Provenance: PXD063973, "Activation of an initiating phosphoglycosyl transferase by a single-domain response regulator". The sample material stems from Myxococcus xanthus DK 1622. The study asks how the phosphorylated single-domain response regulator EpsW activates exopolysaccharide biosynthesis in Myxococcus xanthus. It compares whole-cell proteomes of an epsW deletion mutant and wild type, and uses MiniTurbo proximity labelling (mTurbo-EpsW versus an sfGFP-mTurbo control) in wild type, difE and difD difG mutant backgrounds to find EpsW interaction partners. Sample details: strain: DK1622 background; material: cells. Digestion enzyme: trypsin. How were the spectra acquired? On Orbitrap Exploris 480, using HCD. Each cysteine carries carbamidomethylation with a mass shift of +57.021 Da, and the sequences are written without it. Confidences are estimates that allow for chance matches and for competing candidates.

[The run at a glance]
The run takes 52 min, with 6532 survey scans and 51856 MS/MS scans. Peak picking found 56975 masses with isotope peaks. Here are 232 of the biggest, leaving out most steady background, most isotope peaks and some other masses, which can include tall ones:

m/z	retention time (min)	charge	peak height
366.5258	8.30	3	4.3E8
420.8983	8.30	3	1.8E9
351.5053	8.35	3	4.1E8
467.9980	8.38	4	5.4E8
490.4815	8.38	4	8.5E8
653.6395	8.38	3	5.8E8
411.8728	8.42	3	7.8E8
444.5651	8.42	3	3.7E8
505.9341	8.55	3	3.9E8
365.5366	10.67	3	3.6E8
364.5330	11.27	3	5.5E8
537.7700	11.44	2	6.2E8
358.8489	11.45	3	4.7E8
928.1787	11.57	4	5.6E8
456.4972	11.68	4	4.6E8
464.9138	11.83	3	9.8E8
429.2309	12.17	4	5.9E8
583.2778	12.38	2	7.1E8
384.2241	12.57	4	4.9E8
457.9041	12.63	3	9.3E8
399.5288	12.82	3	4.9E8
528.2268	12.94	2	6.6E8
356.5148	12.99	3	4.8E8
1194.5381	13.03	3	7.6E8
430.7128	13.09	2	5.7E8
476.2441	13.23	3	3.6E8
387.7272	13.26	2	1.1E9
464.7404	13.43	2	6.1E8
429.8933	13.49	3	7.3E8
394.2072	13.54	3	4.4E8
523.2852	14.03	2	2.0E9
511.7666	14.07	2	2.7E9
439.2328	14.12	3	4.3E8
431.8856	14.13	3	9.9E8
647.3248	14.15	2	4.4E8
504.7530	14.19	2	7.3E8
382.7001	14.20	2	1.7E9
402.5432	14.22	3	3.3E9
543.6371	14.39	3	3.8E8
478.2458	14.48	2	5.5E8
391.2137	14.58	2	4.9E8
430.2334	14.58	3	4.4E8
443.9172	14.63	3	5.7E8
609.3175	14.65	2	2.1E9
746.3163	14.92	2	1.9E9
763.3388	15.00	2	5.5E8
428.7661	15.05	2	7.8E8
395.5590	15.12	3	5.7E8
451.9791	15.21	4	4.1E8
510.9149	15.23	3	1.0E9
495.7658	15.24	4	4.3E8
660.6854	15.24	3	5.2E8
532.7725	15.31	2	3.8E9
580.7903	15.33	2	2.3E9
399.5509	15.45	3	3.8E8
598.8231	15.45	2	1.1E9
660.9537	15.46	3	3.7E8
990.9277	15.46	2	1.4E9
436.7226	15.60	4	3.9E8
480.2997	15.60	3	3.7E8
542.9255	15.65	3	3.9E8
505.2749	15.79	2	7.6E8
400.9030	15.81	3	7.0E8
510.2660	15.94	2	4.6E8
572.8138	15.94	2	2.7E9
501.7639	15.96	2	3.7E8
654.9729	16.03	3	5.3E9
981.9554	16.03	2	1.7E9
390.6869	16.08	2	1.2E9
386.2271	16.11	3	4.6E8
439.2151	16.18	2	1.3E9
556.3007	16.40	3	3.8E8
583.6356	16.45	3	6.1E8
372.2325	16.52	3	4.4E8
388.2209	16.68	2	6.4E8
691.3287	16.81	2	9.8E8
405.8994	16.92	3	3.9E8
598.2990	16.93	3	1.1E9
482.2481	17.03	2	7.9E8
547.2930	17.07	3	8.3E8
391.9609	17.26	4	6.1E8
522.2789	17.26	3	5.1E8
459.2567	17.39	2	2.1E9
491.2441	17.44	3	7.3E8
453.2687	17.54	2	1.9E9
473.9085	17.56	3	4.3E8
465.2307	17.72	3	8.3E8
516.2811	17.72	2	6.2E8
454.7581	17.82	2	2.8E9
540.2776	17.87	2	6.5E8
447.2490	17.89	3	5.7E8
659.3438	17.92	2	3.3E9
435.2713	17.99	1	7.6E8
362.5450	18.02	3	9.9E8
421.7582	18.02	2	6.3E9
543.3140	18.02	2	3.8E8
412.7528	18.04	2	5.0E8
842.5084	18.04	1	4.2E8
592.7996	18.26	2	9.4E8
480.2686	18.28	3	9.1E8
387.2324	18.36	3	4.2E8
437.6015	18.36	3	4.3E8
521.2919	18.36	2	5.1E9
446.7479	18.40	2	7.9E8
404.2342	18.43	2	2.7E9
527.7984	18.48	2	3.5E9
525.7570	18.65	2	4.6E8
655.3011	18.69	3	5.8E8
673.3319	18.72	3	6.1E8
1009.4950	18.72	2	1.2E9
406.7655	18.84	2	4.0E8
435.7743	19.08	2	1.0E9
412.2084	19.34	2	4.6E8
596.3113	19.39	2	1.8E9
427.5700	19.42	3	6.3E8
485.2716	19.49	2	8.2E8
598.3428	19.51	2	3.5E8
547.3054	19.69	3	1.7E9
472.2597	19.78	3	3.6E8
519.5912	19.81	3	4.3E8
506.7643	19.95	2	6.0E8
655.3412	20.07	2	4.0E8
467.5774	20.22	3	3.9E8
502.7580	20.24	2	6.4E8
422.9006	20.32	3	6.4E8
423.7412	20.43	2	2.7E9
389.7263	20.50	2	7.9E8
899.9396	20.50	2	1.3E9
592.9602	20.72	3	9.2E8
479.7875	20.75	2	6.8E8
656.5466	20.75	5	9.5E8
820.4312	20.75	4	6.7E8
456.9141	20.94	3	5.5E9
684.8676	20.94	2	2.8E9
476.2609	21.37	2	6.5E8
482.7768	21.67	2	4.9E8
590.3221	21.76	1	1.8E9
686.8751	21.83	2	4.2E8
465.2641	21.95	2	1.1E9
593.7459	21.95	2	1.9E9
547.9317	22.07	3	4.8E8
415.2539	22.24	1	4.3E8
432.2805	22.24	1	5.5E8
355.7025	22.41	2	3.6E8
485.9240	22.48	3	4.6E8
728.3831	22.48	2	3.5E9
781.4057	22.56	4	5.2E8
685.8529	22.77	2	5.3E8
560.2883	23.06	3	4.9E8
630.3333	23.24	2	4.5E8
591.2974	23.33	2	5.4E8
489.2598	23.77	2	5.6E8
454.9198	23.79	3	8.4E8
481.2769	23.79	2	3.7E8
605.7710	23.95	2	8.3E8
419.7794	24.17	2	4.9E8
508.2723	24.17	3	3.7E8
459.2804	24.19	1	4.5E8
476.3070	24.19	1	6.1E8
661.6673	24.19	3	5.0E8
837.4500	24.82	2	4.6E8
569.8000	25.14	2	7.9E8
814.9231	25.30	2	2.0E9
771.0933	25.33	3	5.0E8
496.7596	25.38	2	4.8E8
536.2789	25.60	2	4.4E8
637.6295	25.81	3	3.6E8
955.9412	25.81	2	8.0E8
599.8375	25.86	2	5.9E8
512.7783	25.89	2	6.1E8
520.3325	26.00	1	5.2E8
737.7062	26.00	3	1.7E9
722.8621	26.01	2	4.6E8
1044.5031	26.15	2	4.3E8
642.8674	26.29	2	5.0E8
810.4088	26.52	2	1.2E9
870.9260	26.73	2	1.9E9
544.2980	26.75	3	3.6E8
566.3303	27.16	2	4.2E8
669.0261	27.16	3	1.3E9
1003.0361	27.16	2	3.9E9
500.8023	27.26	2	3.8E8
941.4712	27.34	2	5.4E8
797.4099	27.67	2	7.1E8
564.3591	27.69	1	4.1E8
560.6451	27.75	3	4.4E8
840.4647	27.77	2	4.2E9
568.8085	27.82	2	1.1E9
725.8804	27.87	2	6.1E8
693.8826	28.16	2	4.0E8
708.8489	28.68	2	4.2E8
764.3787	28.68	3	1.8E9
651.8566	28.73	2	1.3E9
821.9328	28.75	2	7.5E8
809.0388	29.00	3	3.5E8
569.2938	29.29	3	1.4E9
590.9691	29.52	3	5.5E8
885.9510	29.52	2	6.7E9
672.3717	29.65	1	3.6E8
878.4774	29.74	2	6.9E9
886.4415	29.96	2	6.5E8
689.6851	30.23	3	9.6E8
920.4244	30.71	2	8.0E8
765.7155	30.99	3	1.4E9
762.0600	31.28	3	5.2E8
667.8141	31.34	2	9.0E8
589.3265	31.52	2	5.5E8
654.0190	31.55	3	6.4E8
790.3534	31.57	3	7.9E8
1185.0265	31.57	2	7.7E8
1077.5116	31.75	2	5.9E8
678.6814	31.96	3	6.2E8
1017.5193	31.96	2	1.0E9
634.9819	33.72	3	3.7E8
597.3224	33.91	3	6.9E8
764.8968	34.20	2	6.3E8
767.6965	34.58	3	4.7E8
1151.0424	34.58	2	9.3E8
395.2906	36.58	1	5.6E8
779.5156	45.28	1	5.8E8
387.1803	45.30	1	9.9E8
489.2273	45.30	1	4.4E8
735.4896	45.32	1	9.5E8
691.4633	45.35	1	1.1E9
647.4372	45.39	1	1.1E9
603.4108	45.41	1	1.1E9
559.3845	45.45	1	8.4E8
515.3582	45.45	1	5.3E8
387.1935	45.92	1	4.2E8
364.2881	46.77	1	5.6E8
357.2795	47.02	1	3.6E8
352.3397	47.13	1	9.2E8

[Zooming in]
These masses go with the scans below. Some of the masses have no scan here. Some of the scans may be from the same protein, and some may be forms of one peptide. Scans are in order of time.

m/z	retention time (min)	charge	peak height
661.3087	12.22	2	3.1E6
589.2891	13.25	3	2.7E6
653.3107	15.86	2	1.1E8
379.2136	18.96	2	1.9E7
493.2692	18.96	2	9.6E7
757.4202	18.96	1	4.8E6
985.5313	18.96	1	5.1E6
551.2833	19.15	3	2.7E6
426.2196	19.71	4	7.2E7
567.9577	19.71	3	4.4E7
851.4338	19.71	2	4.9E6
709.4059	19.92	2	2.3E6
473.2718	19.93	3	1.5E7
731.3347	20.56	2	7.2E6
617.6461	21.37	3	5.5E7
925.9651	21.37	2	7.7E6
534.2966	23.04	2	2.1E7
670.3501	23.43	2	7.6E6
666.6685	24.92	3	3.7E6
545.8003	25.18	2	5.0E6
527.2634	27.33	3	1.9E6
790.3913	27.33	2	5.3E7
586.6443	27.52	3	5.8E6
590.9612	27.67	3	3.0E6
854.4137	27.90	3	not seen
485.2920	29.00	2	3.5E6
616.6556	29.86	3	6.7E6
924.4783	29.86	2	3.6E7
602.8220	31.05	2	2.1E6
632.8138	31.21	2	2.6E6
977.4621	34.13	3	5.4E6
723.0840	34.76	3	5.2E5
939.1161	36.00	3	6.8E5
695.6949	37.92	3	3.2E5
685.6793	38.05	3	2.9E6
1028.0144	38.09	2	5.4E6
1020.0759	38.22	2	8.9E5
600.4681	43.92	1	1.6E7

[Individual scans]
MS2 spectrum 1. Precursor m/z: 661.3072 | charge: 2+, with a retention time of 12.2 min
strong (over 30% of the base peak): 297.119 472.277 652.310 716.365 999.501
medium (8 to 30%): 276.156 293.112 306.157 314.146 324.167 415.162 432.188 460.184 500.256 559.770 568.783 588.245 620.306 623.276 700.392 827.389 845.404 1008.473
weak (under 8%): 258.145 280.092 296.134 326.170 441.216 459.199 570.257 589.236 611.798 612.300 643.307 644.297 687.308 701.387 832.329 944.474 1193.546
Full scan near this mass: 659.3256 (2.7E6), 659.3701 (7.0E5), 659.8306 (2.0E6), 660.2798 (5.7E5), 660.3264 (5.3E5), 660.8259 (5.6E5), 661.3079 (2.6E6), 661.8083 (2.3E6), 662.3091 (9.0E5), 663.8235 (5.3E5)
Call: QGQYEPM[+15.9949]PVEK [99%]
Protein: ATP synthase subunit alpha (atpA, Q1CWT2)
What each peak is: y(2)-H2O 258.145 | y(2) 276.156 | internal-YE 293.112 | b(3)-H2O 296.134 | b(3)-NH3 297.119 | b(3) 314.146 | internal-PVE 326.170 | internal-PM[+15.9949]PV 441.216 | b(4)-H2O 459.199 | b(4)-NH3 460.184 | y(4) 472.277 | y(9)-H2O(2+) 559.770 | internal-PM[+15.9949]PVE 570.257 | b(5)-H2O 588.245 | precursor-H2O(2+) 652.310 | y(6) 716.365 | y(7)-H2O 827.389 | b(7)-H2O 832.329 | y(7) 845.404 | y(8)-CH4SO 944.474 | y(8) 1008.473 | y(10) 1193.546

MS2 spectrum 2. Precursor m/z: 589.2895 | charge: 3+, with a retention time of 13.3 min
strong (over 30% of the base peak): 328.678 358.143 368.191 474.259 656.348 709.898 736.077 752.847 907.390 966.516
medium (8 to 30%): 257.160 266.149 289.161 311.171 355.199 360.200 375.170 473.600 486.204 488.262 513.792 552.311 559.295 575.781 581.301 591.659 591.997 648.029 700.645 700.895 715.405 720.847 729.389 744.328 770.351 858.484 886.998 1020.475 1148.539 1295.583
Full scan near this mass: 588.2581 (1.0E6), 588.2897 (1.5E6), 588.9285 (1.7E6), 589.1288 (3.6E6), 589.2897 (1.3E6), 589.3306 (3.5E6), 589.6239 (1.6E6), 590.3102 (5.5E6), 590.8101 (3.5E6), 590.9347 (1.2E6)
Call: QVM[+15.9949]QIYAATNRDDPK [60%]
Protein: ATP synthase subunit alpha (atpA, Q1CWT2), if the peptide is right
What each peak is: b(3)-CH4SO 311.171 | b(3)-NH3 358.143 | b(3) 375.170 | b(4)-NH3 486.204 | b(5)-CH4SO 552.311 | y(10)(2+) 575.781 | b(13)-H2O(2+) 752.847

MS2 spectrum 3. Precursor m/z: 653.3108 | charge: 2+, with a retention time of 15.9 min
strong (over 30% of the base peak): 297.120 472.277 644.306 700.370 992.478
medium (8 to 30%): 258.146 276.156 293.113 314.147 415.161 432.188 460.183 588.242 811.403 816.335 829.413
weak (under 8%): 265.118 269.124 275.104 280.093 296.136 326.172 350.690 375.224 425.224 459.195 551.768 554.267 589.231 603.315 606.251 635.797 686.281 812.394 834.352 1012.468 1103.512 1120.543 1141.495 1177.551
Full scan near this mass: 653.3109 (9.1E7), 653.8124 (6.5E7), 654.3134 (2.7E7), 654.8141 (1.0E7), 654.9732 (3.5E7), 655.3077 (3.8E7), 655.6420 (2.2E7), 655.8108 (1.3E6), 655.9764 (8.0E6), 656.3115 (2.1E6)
Against scan 1, this peptide measures about 15.99 Da lighter. Shared peaks include that scan's b(3), y(2) and y(4). Moved by the same mass: scan 1's y(6) to 700.370, y(7) to 829.413, y(8) to 992.478, y(10) to 1177.551.
Call: QGQYEPMPVEK [99%]
Protein: ATP synthase subunit alpha (atpA, Q1CWT2)
What each peak is: y(2)-H2O 258.146 | internal-YE-CO 265.118 | internal-YE-H2O 275.104 | y(2) 276.156 | internal-YE 293.113 | b(3)-H2O 296.136 | b(3)-NH3 297.120 | b(3) 314.147 | internal-PVE 326.172 | y(6)(2+) 350.690 | y(3) 375.224 | internal-PMPV 425.224 | b(4)-H2O 459.195 | b(4)-NH3 460.183 | y(4) 472.277 | y(9)-H2O(2+) 551.768 | internal-PMPVE 554.267 | b(5)-H2O 588.242 | b(5)-NH3 589.231 | y(5) 603.315 | b(5) 606.251 | precursor-H2O(2+) 644.306 | b(6)-NH3 686.281 | y(6) 700.370 | y(7)-H2O 811.403 | y(7)-NH3 812.394 | b(7)-H2O 816.335 | y(7) 829.413 | b(7) 834.352 | y(8) 992.478 | y(9)-NH3 1103.512 | y(9) 1120.543 | b(10)-H2O 1141.495 | y(10) 1177.551

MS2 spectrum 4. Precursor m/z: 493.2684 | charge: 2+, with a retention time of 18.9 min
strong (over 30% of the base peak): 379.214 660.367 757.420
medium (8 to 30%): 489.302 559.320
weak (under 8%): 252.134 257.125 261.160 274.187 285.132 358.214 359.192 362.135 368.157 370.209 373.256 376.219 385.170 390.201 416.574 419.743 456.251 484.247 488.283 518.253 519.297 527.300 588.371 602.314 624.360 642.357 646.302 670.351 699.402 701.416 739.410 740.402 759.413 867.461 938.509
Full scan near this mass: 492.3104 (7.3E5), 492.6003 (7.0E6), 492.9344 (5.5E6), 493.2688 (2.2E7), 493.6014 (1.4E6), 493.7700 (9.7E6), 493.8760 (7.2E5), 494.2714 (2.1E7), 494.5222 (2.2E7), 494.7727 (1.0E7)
Call: DIPTADVVR [99%]
Protein: ATP synthase subunit alpha (atpA, Q1CWT2)
What each peak is: y(2) 274.187 | y(7)-H2O(2+) 370.209 | y(3) 373.256 | y(7)(2+) 379.214 | internal-PTAD 385.170 | y(4) 488.283 | y(5) 559.320 | y(6)-H2O 642.357 | y(6) 660.367 | y(7)-H2O 739.410 | y(7) 757.420

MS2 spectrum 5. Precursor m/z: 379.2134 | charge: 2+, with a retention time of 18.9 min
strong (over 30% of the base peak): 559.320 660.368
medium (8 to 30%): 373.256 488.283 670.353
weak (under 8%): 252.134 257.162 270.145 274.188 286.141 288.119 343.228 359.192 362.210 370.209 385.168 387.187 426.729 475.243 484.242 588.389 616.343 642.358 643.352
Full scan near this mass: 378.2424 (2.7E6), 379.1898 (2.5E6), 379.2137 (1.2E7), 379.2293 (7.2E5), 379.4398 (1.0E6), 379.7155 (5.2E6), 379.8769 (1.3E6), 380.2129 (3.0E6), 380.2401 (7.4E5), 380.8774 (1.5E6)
Compared with scan 4, the neutral mass is about 228.11 Da lighter. The two peak together, so the shorter may have broken off the longer in the ion source. Recurring here: scan 4's y(2), y(3), y(4), y(5) and y(6).
Call: PTADVVR [99%]
Protein: ATP synthase subunit alpha (atpA, Q1CWT2)
What each peak is: b(3)-H2O 252.134 | y(2)-NH3 257.162 | b(3) 270.145 | y(2) 274.188 | internal-ADV 286.141 | internal-TAD 288.119 | precursor-H2O(2+) 370.209 | y(3) 373.256 | b(4) 385.168 | internal-TADV 387.187 | b(5) 484.242 | y(4) 488.283 | y(5) 559.320 | y(6)-H2O 642.358 | y(6) 660.368

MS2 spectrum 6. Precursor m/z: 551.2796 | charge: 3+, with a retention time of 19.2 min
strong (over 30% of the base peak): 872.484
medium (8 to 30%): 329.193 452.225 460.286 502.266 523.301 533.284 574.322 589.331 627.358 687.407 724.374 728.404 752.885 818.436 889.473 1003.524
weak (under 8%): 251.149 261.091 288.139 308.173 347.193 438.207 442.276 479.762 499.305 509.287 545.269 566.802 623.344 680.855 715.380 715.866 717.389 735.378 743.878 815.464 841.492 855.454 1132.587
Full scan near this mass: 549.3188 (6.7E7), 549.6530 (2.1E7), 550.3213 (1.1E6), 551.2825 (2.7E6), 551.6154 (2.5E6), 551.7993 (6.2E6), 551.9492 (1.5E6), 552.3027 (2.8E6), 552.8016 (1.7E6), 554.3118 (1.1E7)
Call: FGSDLDKATQETLAR [99%]
Protein: ATP synthase subunit alpha (atpA, Q1CWT2)
What each peak is: y(4)-H2O 442.276 | y(4) 460.286 | y(9)(2+) 509.287 | y(10)(2+) 566.802 | y(5) 589.331 | y(11)(2+) 623.344 | y(12)(2+) 680.855 | y(13)-NH3(2+) 715.866 | y(6) 717.389 | y(13)(2+) 724.374 | y(14)-H2O(2+) 743.878 | y(14)(2+) 752.885 | y(7) 818.436 | y(8) 889.473 | y(10) 1132.587

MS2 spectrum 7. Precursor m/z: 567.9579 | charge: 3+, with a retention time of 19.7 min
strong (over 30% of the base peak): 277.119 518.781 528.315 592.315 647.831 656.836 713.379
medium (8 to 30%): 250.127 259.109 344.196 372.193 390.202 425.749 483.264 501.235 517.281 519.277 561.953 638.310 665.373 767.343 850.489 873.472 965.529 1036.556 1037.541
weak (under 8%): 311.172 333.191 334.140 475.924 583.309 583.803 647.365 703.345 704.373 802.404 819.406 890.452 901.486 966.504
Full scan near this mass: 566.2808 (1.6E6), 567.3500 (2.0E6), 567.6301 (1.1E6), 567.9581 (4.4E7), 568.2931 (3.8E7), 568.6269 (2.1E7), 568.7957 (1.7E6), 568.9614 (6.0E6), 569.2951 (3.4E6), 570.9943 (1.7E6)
Call: EFLEFADGKHPNVAK [99%]
Protein: ATP synthase subunit alpha (atpA, Q1CWT2)
What each peak is: b(2)-H2O 259.109 | b(2) 277.119 | internal-PNV 311.172 | y(6)(2+) 333.191 | internal-FAD 334.140 | b(3)-H2O 372.193 | b(3) 390.202 | y(8)(2+) 425.749 | y(13)(3+) 475.924 | y(9)(2+) 483.264 | b(4)-H2O 501.235 | y(10)(2+) 518.781 | y(5) 528.315 | precursor-H2O(3+) 561.953 | y(11)-H2O(2+) 583.309 | y(11)-NH3(2+) 583.803 | y(11)(2+) 592.315 | y(12)-H2O(2+) 647.831 | y(12)(2+) 656.836 | y(6) 665.373 | y(13)-H2O(2+) 704.373 | y(13)(2+) 713.379 | y(8) 850.489 | y(10) 1036.556

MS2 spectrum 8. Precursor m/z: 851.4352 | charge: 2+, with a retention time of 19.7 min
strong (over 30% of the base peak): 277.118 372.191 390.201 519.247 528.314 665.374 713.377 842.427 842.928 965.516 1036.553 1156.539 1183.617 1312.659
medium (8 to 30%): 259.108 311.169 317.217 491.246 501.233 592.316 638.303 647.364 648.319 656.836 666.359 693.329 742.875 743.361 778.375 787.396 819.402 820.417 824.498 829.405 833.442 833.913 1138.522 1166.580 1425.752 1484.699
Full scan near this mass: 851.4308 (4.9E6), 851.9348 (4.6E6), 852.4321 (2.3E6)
Same neutral mass as scan 7, at another charge and at about the same time. The peaks in common include that scan's b(2), b(3), y(5), y(6), y(10), y(11)(2+), y(12)(2+) and y(13)(2+).
Call: EFLEFADGKHPNVAK [99%]
Protein: ATP synthase subunit alpha (atpA, Q1CWT2)
What each peak is: b(2)-H2O 259.108 | b(2) 277.118 | internal-PNV 311.169 | y(3) 317.217 | b(3)-H2O 372.191 | b(3) 390.201 | b(4)-H2O 501.233 | b(4) 519.247 | y(5) 528.314 | y(11)(2+) 592.316 | y(12)-NH3(2+) 648.319 | y(12)(2+) 656.836 | y(6) 665.374 | b(12)(2+) 693.329 | y(13)(2+) 713.377 | b(13)(2+) 742.875 | b(14)(2+) 778.375 | precursor-H2O(2+) 842.427 | precursor-NH3(2+) 842.928 | y(9) 965.516 | y(10) 1036.553 | b(10)-H2O 1156.539 | y(11)-NH3 1166.580 | y(11) 1183.617 | y(12) 1312.659 | y(13) 1425.752 | b(13) 1484.699

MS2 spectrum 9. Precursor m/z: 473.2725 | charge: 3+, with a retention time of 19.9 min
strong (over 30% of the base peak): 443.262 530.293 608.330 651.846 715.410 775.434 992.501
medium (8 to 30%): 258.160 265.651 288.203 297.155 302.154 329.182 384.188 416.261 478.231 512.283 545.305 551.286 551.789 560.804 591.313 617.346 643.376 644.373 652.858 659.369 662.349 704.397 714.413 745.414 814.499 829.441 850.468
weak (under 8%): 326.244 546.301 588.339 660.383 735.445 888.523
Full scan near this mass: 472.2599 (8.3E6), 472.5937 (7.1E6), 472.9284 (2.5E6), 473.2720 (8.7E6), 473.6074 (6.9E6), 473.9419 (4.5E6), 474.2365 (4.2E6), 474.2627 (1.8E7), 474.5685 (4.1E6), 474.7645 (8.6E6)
Call: LALKYDAISPQAK [99%]
Protein: Immunity MXAN-0049 protein domain-containing protein (MXAN_0046, Q1DG94)
What each peak is: y(5)(2+) 265.651 | internal-PQA 297.155 | y(3)-NH3 329.182 | internal-SPQA 384.188 | y(4) 443.262 | internal-KYDA 478.231 | y(5)-H2O 512.283 | y(5) 530.293 | y(10)(2+) 560.804 | y(11)(2+) 617.346 | y(6) 643.376 | y(12)(2+) 652.858 | b(6) 704.397 | y(7) 714.413 | b(7) 775.434 | y(8) 829.441 | b(8) 888.523 | y(9) 992.501

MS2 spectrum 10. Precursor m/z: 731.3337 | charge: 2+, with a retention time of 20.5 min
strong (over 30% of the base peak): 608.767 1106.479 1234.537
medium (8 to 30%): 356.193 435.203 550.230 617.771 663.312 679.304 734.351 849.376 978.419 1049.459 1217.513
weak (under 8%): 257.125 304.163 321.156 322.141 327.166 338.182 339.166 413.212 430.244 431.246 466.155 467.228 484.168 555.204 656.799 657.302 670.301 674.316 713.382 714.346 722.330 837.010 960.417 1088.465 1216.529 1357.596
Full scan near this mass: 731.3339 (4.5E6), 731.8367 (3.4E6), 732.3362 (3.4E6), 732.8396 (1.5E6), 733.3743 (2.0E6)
Call: NLQGAEDAIDMER [99%]
Protein: Immunity MXAN-0049 protein domain-containing protein (MXAN_0046, Q1DG94)
What each peak is: internal-QGA 257.125 | y(2) 304.163 | b(3)-H2O 338.182 | b(3)-NH3 339.166 | b(3) 356.193 | b(4) 413.212 | y(3) 435.203 | b(5)-NH3 467.228 | y(4) 550.230 | y(11)-H2O(2+) 608.767 | y(11)(2+) 617.771 | y(5) 663.312 | y(12)(2+) 674.316 | precursor-H2O(2+) 722.330 | y(6) 734.351 | y(7) 849.376 | y(8)-H2O 960.417 | y(8) 978.419 | y(9) 1049.459 | y(10)-H2O 1088.465 | y(10) 1106.479 | y(11)-H2O 1216.529 | y(11)-NH3 1217.513 | y(11) 1234.537

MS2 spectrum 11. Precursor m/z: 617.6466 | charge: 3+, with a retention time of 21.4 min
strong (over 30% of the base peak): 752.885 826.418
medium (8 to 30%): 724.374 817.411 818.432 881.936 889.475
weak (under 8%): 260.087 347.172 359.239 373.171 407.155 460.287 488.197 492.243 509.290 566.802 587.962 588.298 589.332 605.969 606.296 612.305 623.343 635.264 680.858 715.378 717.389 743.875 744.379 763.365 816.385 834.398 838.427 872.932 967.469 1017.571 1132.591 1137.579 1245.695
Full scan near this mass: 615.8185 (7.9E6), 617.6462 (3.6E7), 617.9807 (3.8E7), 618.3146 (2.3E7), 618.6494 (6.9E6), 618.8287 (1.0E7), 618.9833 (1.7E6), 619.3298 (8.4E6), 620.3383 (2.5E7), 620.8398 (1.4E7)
Compared with scan 6, the neutral mass is about 199.10 Da heavier. Recurring here: scan 6's y(8), y(9)(2+), y(10), y(10)(2+), y(11)(2+), y(12)(2+), y(13)(2+) and y(14)(2+).
Call: AQFGSDLDKATQETLAR [99%]
Protein: ATP synthase subunit alpha (atpA, Q1CWT2)
What each peak is: internal-GSD 260.087 | b(3) 347.172 | y(3) 359.239 | internal-GSDL 373.171 | internal-FGSD 407.155 | y(4) 460.287 | y(9)(2+) 509.290 | y(10)(2+) 566.802 | y(5) 589.332 | y(11)(2+) 623.343 | y(12)(2+) 680.858 | y(6) 717.389 | y(13)(2+) 724.374 | y(14)-H2O(2+) 743.875 | y(14)-H2O(2+) M+1 744.379 | y(14)(2+) 752.885 | y(15)-H2O(2+) 817.411 | y(7) 818.432 | y(15)(2+) 826.418 | y(16)-NH3(2+) 881.936 | y(8) 889.475 | y(9) 1017.571 | y(10) 1132.591

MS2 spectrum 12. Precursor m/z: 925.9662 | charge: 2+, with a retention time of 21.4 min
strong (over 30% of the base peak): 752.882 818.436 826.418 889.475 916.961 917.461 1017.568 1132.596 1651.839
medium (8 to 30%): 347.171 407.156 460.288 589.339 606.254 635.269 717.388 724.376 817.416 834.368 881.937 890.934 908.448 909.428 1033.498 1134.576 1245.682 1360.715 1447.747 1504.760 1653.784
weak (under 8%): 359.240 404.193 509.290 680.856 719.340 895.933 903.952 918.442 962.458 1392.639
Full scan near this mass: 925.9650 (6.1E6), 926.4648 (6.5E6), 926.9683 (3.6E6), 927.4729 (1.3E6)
The same neutral mass as scan 11, at another charge and at about the same time. Recurring here: that scan's y(8), y(9), y(9)(2+), y(10), y(12)(2+), y(13)(2+), y(14)(2+) and y(15)(2+).
Call: AQFGSDLDKATQETLAR [99%]
Protein: ATP synthase subunit alpha (atpA, Q1CWT2)
What each peak is: b(3) 347.171 | y(3) 359.240 | b(4) 404.193 | internal-FGSD 407.156 | y(4) 460.288 | y(9)(2+) 509.290 | b(6) 606.254 | y(12)(2+) 680.856 | y(6) 717.388 | b(7) 719.340 | y(13)(2+) 724.376 | y(14)(2+) 752.882 | y(15)-H2O(2+) 817.416 | y(7) 818.436 | y(15)(2+) 826.418 | b(8) 834.368 | y(16)-NH3(2+) 881.937 | y(8) 889.475 | precursor-H2O(2+) 916.961 | precursor-NH3(2+) 917.461 | b(9) 962.458 | y(9) 1017.568 | b(10) 1033.498 | y(10) 1132.596 | y(11) 1245.682 | y(12) 1360.715 | y(13) 1447.747 | y(14) 1504.760 | y(15) 1651.839

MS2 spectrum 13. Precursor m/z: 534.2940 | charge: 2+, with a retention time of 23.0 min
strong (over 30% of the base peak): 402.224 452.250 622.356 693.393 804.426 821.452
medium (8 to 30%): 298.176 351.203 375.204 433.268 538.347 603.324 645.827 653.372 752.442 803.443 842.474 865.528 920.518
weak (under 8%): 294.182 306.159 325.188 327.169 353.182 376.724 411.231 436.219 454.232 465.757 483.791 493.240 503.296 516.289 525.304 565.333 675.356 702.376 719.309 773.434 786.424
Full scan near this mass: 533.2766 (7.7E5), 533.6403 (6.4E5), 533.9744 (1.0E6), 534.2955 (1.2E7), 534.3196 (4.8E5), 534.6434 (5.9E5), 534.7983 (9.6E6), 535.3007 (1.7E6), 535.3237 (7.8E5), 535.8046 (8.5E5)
Call: FVQAGLTGFK [90%]
Protein: Immunity MXAN-0049 protein domain-containing protein (MXAN_0046, Q1DG94)
What each peak is: y(2) 294.182 | y(3) 351.203 | b(3) 375.204 | y(8)-H2O(2+) 402.224 | y(8)(2+) 411.231 | y(4) 452.250 | y(5) 565.333 | y(6) 622.356 | y(7) 693.393 | y(8)-H2O 803.443 | y(8)-NH3 804.426 | y(8) 821.452 | y(9) 920.518

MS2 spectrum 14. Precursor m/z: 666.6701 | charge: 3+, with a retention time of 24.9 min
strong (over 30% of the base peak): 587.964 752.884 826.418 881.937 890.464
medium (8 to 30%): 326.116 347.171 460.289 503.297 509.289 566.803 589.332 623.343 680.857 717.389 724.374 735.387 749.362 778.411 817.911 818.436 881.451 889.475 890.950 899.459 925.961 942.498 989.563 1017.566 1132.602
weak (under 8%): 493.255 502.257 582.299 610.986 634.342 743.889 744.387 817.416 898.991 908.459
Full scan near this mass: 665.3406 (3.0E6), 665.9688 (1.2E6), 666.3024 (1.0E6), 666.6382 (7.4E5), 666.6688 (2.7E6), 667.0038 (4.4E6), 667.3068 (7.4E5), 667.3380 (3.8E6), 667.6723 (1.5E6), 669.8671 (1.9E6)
Relative to scan 11, this peptide measures about 147.07 Da heavier. Shared peaks include scan 11's y(9)(2+), y(10), y(10)(2+), y(11)(2+), y(12)(2+), y(13)(2+), y(14)(2+) and y(15)(2+).
Call: FAQFGSDLDKATQETLAR [99%]
Protein: ATP synthase subunit alpha (atpA, Q1CWT2)
What each peak is: b(3) 347.171 | y(4) 460.289 | y(9)(2+) 509.289 | y(10)(2+) 566.803 | y(5) 589.332 | y(11)(2+) 623.343 | y(12)(2+) 680.857 | y(6) 717.389 | y(13)(2+) 724.374 | y(14)(2+) 752.884 | y(15)-H2O(2+) 817.416 | y(15)-NH3(2+) 817.911 | y(7) 818.436 | y(15)(2+) 826.418 | y(16)-H2O(2+) 881.451 | y(16)-NH3(2+) 881.937 | y(8) 889.475 | y(17)(2+) 925.961 | y(9) 1017.566 | y(10) 1132.602

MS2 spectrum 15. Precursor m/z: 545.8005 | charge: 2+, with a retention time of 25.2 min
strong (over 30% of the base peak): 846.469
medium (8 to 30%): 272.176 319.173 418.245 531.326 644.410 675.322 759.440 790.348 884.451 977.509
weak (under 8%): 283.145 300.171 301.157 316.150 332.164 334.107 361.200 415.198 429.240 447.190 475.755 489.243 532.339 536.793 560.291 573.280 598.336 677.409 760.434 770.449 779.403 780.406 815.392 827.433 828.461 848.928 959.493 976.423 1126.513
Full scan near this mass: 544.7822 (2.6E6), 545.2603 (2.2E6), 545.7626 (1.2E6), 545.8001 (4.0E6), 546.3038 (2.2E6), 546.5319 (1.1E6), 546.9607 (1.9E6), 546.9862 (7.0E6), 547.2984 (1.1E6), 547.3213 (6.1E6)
Call: LMSDLLVSGR [99%]
Protein: Immunity MXAN-0049 protein domain-containing protein (MXAN_0046, Q1DG94)
What each peak is: internal-SDL 316.150 | y(3) 319.173 | b(3) 332.164 | internal-MSD 334.107 | y(4) 418.245 | b(4) 447.190 | y(5) 531.326 | precursor-H2O(2+) 536.793 | y(6) 644.410 | y(7) 759.440 | y(8)-H2O 828.461 | y(8) 846.469 | y(9)-H2O 959.493 | y(9) 977.509

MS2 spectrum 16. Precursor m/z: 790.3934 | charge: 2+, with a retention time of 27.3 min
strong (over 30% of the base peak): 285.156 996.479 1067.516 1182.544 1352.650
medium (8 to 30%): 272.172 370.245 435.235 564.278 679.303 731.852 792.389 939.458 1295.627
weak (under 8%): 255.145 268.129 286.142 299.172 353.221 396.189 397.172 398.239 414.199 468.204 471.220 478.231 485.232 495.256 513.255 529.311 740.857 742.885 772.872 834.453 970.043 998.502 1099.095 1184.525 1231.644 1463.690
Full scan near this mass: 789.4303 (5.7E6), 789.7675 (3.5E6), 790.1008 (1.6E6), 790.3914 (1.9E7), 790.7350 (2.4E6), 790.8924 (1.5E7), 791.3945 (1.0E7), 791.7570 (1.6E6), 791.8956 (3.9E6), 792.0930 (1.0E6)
Call: VQGIDAGFIDEYPR [99%]
Protein: Immunity MXAN-0049 protein domain-containing protein (MXAN_0046, Q1DG94)
What each peak is: y(2)-NH3 255.145 | b(3)-NH3 268.129 | y(2) 272.172 | b(3) 285.156 | internal-GID 286.142 | internal-QGI 299.172 | a(4) 370.245 | b(4) 398.239 | internal-QGID 414.199 | y(3) 435.235 | b(5)-H2O 495.256 | y(4) 564.278 | y(5) 679.303 | y(13)-H2O(2+) 731.852 | y(13)(2+) 740.857 | y(6) 792.389 | y(7) 939.458 | y(8) 996.479 | b(10)-H2O 998.502 | y(9) 1067.516 | y(10) 1182.544 | y(11) 1295.627 | y(12) 1352.650 | y(13)-NH3 1463.690

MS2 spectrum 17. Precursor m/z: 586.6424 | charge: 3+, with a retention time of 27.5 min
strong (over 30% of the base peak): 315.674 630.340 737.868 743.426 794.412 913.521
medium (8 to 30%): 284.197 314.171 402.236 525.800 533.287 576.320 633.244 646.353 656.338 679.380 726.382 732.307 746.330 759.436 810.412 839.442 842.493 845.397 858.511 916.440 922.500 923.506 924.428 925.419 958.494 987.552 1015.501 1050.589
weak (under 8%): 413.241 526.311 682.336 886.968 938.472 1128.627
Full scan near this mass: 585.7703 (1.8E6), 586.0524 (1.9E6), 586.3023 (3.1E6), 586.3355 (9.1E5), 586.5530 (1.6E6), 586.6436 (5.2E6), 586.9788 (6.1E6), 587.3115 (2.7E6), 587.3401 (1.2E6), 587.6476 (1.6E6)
Call: GLLYCTHAVLPGMVAR [99%]
Protein: Oxidoreductase, short chain dehydrogenase/reductase family (MXAN_6869, Q1CX87)
What each peak is: b(3) 284.197 | y(6)(2+) 315.674 | y(8)-NH3(2+) 413.241 | y(10)(2+) 525.800 | y(5) 533.287 | y(11)(2+) 576.320 | y(6) 630.340 | y(12)(2+) 656.338 | y(13)(2+) 737.868 | y(7) 743.426 | y(14)(2+) 794.412 | y(8) 842.493 | b(7) 845.397 | y(9) 913.521 | b(8) 916.440 | b(9) 1015.501 | y(10) 1050.589
Looks chimeric with: LAEVLTEALGR (2+), giving b(3) 314.171 | y(6) 646.353 | y(7) 759.436 | y(8) 858.511 | y(9) 987.552

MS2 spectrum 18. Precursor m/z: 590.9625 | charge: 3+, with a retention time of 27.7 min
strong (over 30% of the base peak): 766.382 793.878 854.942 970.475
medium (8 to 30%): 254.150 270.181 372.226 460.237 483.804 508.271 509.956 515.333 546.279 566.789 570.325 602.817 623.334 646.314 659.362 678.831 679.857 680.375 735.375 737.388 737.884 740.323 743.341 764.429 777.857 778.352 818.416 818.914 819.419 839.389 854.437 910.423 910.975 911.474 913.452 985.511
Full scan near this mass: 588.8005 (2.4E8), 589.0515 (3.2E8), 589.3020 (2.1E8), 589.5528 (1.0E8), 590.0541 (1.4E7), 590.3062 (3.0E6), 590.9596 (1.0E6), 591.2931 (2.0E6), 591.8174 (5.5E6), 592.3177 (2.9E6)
Call: AITEFNEVFQPTPGAK with a sodium ion in place of a proton (+21.982 Da); the site is not settled [40%]
Protein: ATP synthase subunit alpha (atpA, Q1CWT2), if the peptide is right
What each peak is: y(4) 372.226 | y(6) 570.325 | y(12)(2+) 678.831 | y(7)-H2O 680.375 | y(14)(2+) 793.878

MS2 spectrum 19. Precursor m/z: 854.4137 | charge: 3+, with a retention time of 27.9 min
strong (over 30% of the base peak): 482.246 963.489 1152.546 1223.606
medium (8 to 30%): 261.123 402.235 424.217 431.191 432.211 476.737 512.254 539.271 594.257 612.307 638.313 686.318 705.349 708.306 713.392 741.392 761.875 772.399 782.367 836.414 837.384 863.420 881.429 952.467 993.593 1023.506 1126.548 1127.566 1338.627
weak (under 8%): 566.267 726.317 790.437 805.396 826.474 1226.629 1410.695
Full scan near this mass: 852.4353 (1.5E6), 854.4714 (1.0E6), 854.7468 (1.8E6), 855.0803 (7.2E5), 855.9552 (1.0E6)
Call: GHVVNMGSVAAEWPYPGGNVYGATK [90%]
Protein: Oxidoreductase, short chain dehydrogenase/reductase family (MXAN_6869, Q1CX87)
What each peak is: internal-PY 261.123 | b(9)-H2O(2+) 432.211 | b(10)(2+) 476.737 | y(10)(2+) 482.246 | b(11)(2+) 512.254 | y(12)(2+) 612.307 | b(6) 638.313 | y(13)(2+) 705.349 | b(8) 782.367 | b(9)-H2O 863.420 | b(9) 881.429 | b(10) 952.467 | y(10) 963.489 | b(11) 1023.506 | y(11) 1126.548 | b(12) 1152.546 | y(12) 1223.606 | b(13) 1338.627

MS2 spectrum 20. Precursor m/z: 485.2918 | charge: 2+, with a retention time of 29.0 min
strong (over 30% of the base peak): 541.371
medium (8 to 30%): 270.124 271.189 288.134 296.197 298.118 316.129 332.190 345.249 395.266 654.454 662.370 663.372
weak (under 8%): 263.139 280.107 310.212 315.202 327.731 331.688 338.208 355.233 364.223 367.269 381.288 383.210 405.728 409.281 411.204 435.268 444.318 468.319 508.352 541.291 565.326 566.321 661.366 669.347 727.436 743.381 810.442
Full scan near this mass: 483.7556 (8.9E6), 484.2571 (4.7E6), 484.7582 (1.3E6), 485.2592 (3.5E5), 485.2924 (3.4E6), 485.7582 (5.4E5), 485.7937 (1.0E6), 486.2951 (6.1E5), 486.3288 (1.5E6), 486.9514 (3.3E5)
Call: EWLPVVVK [98%]
Protein: Immunity MXAN-0049 protein domain-containing protein (MXAN_0046, Q1DG94)
What each peak is: y(5)(2+) 271.189 | a(2) 288.134 | internal-PVV 296.197 | b(2)-H2O 298.118 | internal-LPV 310.212 | b(2) 316.129 | y(6)(2+) 327.731 | y(3) 345.249 | internal-PVVV 395.266 | internal-LPVV 409.281 | b(3)-H2O 411.204 | y(4) 444.318 | y(5) 541.371 | y(6) 654.454

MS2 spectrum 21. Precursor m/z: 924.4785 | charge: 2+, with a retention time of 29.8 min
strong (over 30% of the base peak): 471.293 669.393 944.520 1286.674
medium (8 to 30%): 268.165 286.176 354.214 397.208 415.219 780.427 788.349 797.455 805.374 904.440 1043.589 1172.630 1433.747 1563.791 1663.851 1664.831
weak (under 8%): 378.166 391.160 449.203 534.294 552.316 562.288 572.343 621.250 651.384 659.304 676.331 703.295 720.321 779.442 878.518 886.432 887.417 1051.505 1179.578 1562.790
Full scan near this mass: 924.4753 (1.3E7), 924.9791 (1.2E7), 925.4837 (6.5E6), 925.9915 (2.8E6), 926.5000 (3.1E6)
Call: AITEFNEVFQPTPGAKV [99%]
Protein: ATP synthase subunit alpha (atpA, Q1CWT2)
What each peak is: b(3)-H2O 268.165 | b(3) 286.176 | internal-PGAK 354.214 | internal-TEF 378.166 | internal-EFN 391.160 | b(4)-H2O 397.208 | b(4) 415.219 | y(5) 471.293 | a(5) 534.294 | internal-PTPGAK 552.316 | b(5) 562.288 | y(6) 572.343 | y(7)-H2O 651.384 | b(6)-NH3 659.304 | y(7) 669.393 | b(6) 676.331 | y(8)-H2O 779.442 | y(8)-NH3 780.427 | b(7)-NH3 788.349 | y(8) 797.455 | b(7) 805.374 | b(8)-H2O 886.432 | b(8)-NH3 887.417 | b(8) 904.440 | y(9) 944.520 | y(10) 1043.589 | b(9) 1051.505 | y(11) 1172.630 | b(10) 1179.578 | y(12) 1286.674 | y(13) 1433.747 | y(14) 1562.790 | y(14) M+1 1563.791 | y(15) 1663.851

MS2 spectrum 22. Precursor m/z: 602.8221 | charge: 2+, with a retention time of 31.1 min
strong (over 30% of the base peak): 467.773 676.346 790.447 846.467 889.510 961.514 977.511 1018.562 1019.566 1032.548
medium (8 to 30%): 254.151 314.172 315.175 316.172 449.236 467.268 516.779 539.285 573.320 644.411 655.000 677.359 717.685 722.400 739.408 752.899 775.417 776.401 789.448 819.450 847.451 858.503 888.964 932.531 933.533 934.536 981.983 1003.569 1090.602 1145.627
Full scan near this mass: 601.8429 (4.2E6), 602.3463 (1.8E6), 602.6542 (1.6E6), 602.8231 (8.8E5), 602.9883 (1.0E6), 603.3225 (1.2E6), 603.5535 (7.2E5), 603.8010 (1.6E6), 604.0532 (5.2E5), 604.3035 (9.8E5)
Compared with scan 15, the neutral mass is about 114.04 Da heavier. Recurring here: scan 15's y(6), y(8) and y(9).
Call: NLMSDLLVSGR [70%]
Protein: Immunity MXAN-0049 protein domain-containing protein (MXAN_0046, Q1DG94), if the peptide is right
What each peak is: y(6) 644.411 | y(8) 846.467 | y(9) 977.511 | y(10) 1090.602

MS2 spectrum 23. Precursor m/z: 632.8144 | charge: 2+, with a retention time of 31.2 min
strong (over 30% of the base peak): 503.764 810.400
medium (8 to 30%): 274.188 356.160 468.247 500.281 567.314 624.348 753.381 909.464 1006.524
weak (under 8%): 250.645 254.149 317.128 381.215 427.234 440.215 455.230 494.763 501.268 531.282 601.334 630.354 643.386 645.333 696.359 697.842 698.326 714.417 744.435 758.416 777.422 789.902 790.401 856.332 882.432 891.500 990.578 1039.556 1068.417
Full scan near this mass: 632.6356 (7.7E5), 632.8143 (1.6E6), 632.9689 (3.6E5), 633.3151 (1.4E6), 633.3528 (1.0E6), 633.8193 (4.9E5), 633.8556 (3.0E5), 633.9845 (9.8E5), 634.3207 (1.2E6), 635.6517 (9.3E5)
Call: [-17.0265]-QFPVGGEVSFSK [99%]
Protein: Immunity MXAN-0049 protein domain-containing protein (MXAN_0046, Q1DG94)
What each peak is: internal-PVG 254.149 | b(3) 356.160 | y(3) 381.215 | a(4) 427.234 | internal-PVGGE 440.215 | b(4) 455.230 | y(4) 468.247 | y(10)-H2O(2+) 494.763 | y(10)(2+) 503.764 | y(5) 567.314 | y(6) 696.359 | y(7) 753.381 | y(8) 810.400 | y(9) 909.464 | y(10) 1006.524

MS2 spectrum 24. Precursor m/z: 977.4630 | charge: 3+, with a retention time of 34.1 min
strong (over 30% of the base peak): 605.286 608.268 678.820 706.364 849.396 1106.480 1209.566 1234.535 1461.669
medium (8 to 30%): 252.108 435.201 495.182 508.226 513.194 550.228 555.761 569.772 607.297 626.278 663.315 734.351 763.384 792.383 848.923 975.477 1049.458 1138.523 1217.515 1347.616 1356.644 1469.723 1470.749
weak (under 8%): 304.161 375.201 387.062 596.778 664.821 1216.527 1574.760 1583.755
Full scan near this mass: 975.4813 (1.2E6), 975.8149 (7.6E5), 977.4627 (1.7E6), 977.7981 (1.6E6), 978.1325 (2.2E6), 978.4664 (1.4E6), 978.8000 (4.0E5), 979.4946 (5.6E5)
Compared with scan 10, this peptide measures about 1468.71 Da heavier. Shared peaks include scan 10's y(2), y(3), y(4), y(5), y(6), y(9), y(10) and y(11).
Call: NHQGAVVGPDYAFLNLQGAEDAIDMER [99%]
Protein: Immunity MXAN-0049 protein domain-containing protein (MXAN_0046, Q1DG94)
What each peak is: b(2) 252.108 | y(2) 304.161 | internal-FLN 375.201 | y(3) 435.201 | b(5) 508.226 | y(4) 550.228 | b(11)(2+) 569.772 | b(12)-NH3(2+) 596.778 | b(12)(2+) 605.286 | b(6) 607.297 | y(5) 663.315 | b(13)(2+) 678.820 | b(7) 706.364 | y(6) 734.351 | b(8) 763.384 | b(15)(2+) 792.383 | b(16)(2+) 848.923 | b(10) 975.477 | y(9) 1049.458 | y(10) 1106.480 | b(11) 1138.523 | b(12) 1209.566 | y(11)-H2O 1216.527 | y(11)-NH3 1217.515 | y(11) 1234.535 | y(12) 1347.616 | b(13) 1356.644 | y(13) 1461.669 | b(14) 1469.723 | y(14) 1574.760 | b(15) 1583.755

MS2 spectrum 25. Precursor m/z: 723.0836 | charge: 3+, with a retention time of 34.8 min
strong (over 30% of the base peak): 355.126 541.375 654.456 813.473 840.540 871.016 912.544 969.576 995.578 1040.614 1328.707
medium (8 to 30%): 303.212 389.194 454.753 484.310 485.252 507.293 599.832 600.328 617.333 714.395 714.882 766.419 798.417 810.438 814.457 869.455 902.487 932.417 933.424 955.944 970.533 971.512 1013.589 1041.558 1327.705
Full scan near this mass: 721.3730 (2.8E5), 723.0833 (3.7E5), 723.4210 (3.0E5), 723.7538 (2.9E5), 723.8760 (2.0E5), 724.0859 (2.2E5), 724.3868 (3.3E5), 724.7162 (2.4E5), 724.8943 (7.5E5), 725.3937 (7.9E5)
Call: KLIESLEVTNAEWLPVVVK [99%]
Protein: Immunity MXAN-0049 protein domain-containing protein (MXAN_0046, Q1DG94)
What each peak is: b(4) 484.310 | b(9)(2+) 507.293 | y(5) 541.375 | b(11)(2+) 599.832 | y(6) 654.456 | b(7) 813.473 | y(7) 840.540 | b(8) 912.544 | y(8) 969.576 | b(9)-H2O 995.578 | b(9) 1013.589 | y(9) 1040.614 | b(12) 1327.705 | b(12) M+1 1328.707

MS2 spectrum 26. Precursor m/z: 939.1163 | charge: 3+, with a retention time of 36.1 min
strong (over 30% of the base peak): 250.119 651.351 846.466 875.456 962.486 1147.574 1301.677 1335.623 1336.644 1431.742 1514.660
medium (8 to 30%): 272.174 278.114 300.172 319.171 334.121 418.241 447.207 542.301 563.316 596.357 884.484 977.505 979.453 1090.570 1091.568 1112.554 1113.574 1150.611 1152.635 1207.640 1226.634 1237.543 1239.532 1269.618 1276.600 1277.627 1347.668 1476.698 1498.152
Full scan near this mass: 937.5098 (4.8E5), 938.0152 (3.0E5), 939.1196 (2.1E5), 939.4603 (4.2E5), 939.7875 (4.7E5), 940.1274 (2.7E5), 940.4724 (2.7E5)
Compared with scan 15, this peptide measures about 1724.74 Da heavier. Recurring here: that scan's y(3), y(4), y(8) and y(9).
Call: NYPDDRTVYDFQPNLMSDLLVSGR [90%]
Protein: Immunity MXAN-0049 protein domain-containing protein (MXAN_0046, Q1DG94)
What each peak is: a(2) 250.119 | b(2) 278.114 | y(3) 319.171 | y(4) 418.241 | y(12)(2+) 651.351 | y(8) 846.466 | y(9) 977.505 | b(10) 1239.532 | y(22)(2+) 1269.618 | y(12) 1301.677 | b(12) 1514.660
Looks chimeric with: EIGDQTVLQQLLEAEGQSPSQSTLSR (3+), giving y(5) 563.316 | y(8) 875.456 | y(9) 962.486 | b(10) 1112.554 | y(11) 1147.574 | y(14) 1476.698

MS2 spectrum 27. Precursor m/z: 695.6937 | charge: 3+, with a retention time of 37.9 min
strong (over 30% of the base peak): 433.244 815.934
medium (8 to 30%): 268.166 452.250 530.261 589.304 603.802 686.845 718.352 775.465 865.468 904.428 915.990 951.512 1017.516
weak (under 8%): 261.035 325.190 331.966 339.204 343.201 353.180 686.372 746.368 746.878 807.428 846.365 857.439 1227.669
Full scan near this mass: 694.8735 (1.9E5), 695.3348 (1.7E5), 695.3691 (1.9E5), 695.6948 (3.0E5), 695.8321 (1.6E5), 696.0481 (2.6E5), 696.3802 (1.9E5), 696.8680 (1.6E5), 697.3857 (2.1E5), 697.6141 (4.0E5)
Call: unknown

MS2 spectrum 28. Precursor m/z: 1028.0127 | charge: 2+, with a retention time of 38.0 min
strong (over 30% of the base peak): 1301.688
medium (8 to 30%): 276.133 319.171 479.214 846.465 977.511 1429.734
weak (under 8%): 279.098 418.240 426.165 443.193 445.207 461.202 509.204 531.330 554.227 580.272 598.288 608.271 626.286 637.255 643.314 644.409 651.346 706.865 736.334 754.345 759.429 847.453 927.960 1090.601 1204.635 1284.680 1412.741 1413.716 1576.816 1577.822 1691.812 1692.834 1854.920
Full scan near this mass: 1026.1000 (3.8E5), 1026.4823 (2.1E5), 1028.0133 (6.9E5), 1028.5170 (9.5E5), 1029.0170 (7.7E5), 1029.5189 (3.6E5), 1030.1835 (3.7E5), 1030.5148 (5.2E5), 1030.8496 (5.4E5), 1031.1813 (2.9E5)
Relative to scan 26, this peptide measures about 760.32 Da lighter. The peaks in common include scan 26's y(3), y(4), y(8), y(9), y(12) and y(12)(2+). Shifted by that mass: that scan's b(10) to 479.214 (b(4) here), b(12) to 754.345 (b(6) here).
Call: TVYDFQPNLMSDLLVSGR [99%]
Protein: Immunity MXAN-0049 protein domain-containing protein (MXAN_0046, Q1DG94)
What each peak is: internal-FQ 276.133 | internal-YD 279.098 | y(3) 319.171 | y(4) 418.240 | internal-YDF 426.165 | b(4)-H2O 461.202 | b(4) 479.214 | y(5) 531.330 | internal-YDFQ 554.227 | a(5) 598.288 | b(5)-H2O 608.271 | b(5) 626.286 | y(6) 644.409 | y(12)(2+) 651.346 | y(13)-NH3(2+) 706.865 | b(6)-H2O 736.334 | b(6) 754.345 | y(7) 759.429 | y(8) 846.465 | y(16)(2+) 927.960 | y(9) 977.511 | y(10) 1090.601 | y(11) 1204.635 | y(12)-NH3 1284.680 | y(12) 1301.688 | y(13)-NH3 1412.741 | y(13) 1429.734 | y(14) 1576.816 | y(14) M+1 1577.822 | y(15) 1691.812 | y(16) 1854.920

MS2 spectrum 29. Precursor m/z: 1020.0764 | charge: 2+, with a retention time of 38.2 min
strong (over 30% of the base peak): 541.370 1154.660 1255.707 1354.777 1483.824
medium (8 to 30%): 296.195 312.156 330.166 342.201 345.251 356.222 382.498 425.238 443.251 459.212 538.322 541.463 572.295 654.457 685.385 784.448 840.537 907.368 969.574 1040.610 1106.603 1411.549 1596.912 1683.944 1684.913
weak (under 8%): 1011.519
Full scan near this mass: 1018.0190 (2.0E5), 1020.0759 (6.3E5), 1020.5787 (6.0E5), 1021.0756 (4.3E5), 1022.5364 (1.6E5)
Relative to scan 25, the neutral mass is about 128.09 Da lighter. Shared peaks include that scan's y(5), y(6), y(7), y(8) and y(9). Shifted by that mass: scan 25's b(4) to 356.222 (b(3) here), b(7) to 685.385 (b(6) here), b(8) to 784.448 (b(7) here).
Call: LIESLEVTNAEWLPVVVK [99%]
Protein: Immunity MXAN-0049 protein domain-containing protein (MXAN_0046, Q1DG94)
What each peak is: internal-IES-H2O 312.156 | internal-IES 330.166 | internal-LEV 342.201 | y(3) 345.251 | b(3) 356.222 | b(4)-H2O 425.238 | b(4) 443.251 | internal-ESLE 459.212 | b(5)-H2O 538.322 | y(5) 541.370 | y(6) 654.457 | b(6) 685.385 | b(7) 784.448 | y(7) 840.537 | y(8) 969.574 | y(9) 1040.610 | y(10) 1154.660 | y(11) 1255.707 | y(12) 1354.777 | y(13) 1483.824 | y(14) 1596.912 | y(15) 1683.944

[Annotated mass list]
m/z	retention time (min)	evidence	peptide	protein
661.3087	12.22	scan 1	QGQYEPM[+15.9949]PVEK	atpA
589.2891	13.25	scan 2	QVM[+15.9949]QIYAATNRDDPK (uncertain)	atpA, if the peptide is right
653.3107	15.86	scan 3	QGQYEPMPVEK	atpA
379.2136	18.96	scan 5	PTADVVR	atpA
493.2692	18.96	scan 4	DIPTADVVR	atpA
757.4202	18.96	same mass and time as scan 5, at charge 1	PTADVVR	atpA
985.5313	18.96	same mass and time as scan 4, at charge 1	DIPTADVVR	atpA
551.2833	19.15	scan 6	FGSDLDKATQETLAR	atpA
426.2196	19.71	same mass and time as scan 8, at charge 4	EFLEFADGKHPNVAK	atpA
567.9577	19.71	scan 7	EFLEFADGKHPNVAK	atpA
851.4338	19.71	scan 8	EFLEFADGKHPNVAK	atpA
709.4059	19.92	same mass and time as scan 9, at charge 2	LALKYDAISPQAK	Immunity MXAN-0049 protein domain-containing protein (Q1DG94)
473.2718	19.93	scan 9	LALKYDAISPQAK	Immunity MXAN-0049 protein domain-containing protein (Q1DG94)
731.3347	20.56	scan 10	NLQGAEDAIDMER	Immunity MXAN-0049 protein domain-containing protein (Q1DG94)
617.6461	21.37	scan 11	AQFGSDLDKATQETLAR	atpA
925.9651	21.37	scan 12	AQFGSDLDKATQETLAR	atpA
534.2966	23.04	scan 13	FVQAGLTGFK	Immunity MXAN-0049 protein domain-containing protein (Q1DG94)
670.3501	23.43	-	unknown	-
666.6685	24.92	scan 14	FAQFGSDLDKATQETLAR	atpA
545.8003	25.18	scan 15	LMSDLLVSGR	Immunity MXAN-0049 protein domain-containing protein (Q1DG94)
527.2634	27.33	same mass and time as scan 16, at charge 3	VQGIDAGFIDEYPR	Immunity MXAN-0049 protein domain-containing protein (Q1DG94)
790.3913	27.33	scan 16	VQGIDAGFIDEYPR	Immunity MXAN-0049 protein domain-containing protein (Q1DG94)
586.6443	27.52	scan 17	GLLYCTHAVLPGMVAR	Oxidoreductase, short chain dehydrogenase/reductase family (Q1CX87)
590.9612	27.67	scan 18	AITEFNEVFQPTPGAK with a sodium ion in place of a proton (+21.982 Da) (unlocalised) (only a guess)	atpA, if the peptide is right
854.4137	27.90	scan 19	GHVVNMGSVAAEWPYPGGNVYGATK	Oxidoreductase, short chain dehydrogenase/reductase family (Q1CX87)
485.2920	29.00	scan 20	EWLPVVVK	Immunity MXAN-0049 protein domain-containing protein (Q1DG94)
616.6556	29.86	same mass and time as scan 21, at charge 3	AITEFNEVFQPTPGAKV	atpA
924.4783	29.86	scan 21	AITEFNEVFQPTPGAKV	atpA
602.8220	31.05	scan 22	NLMSDLLVSGR (uncertain)	Immunity MXAN-0049 protein domain-containing protein (Q1DG94), if the peptide is right
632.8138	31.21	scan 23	[-17.0265]-QFPVGGEVSFSK	Immunity MXAN-0049 protein domain-containing protein (Q1DG94)
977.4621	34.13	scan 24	NHQGAVVGPDYAFLNLQGAEDAIDMER	Immunity MXAN-0049 protein domain-containing protein (Q1DG94)
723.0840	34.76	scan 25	KLIESLEVTNAEWLPVVVK	Immunity MXAN-0049 protein domain-containing protein (Q1DG94)
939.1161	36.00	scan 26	NYPDDRTVYDFQPNLMSDLLVSGR	Immunity MXAN-0049 protein domain-containing protein (Q1DG94)
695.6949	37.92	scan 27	unknown	-
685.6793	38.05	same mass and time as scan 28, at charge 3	TVYDFQPNLMSDLLVSGR	Immunity MXAN-0049 protein domain-containing protein (Q1DG94)
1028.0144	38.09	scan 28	TVYDFQPNLMSDLLVSGR	Immunity MXAN-0049 protein domain-containing protein (Q1DG94)
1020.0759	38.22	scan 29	LIESLEVTNAEWLPVVVK	Immunity MXAN-0049 protein domain-containing protein (Q1DG94)
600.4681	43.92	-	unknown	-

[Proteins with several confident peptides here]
- Scans 1, 3, 4, 5, 6, 7, 8, 11, 12, 14 and 21: 8 peptides of ATP synthase subunit alpha (atpA, Q1CWT2). These scans cover residues 395-412, 422-432, 454-462, 466-480 and 499-515 of its 515 residues. Scans 2 and 18 may belong here too.
- Scans 9, 10, 13, 15, 16, 20, 23, 24, 25, 26, 28 and 29: 12 peptides of Immunity MXAN-0049 protein domain-containing protein (MXAN_0046, Q1DG94). These scans cover residues 26-39, 56-91, 94-139, 158-170 and 191-200 of its 212 residues. Scan 22 may belong here too.
- Scans 17 and 19: 2 peptides of Oxidoreductase, short chain dehydrogenase/reductase family (MXAN_6869, Q1CX87). These scans cover residues 109-124 and 127-151 of its 249 residues.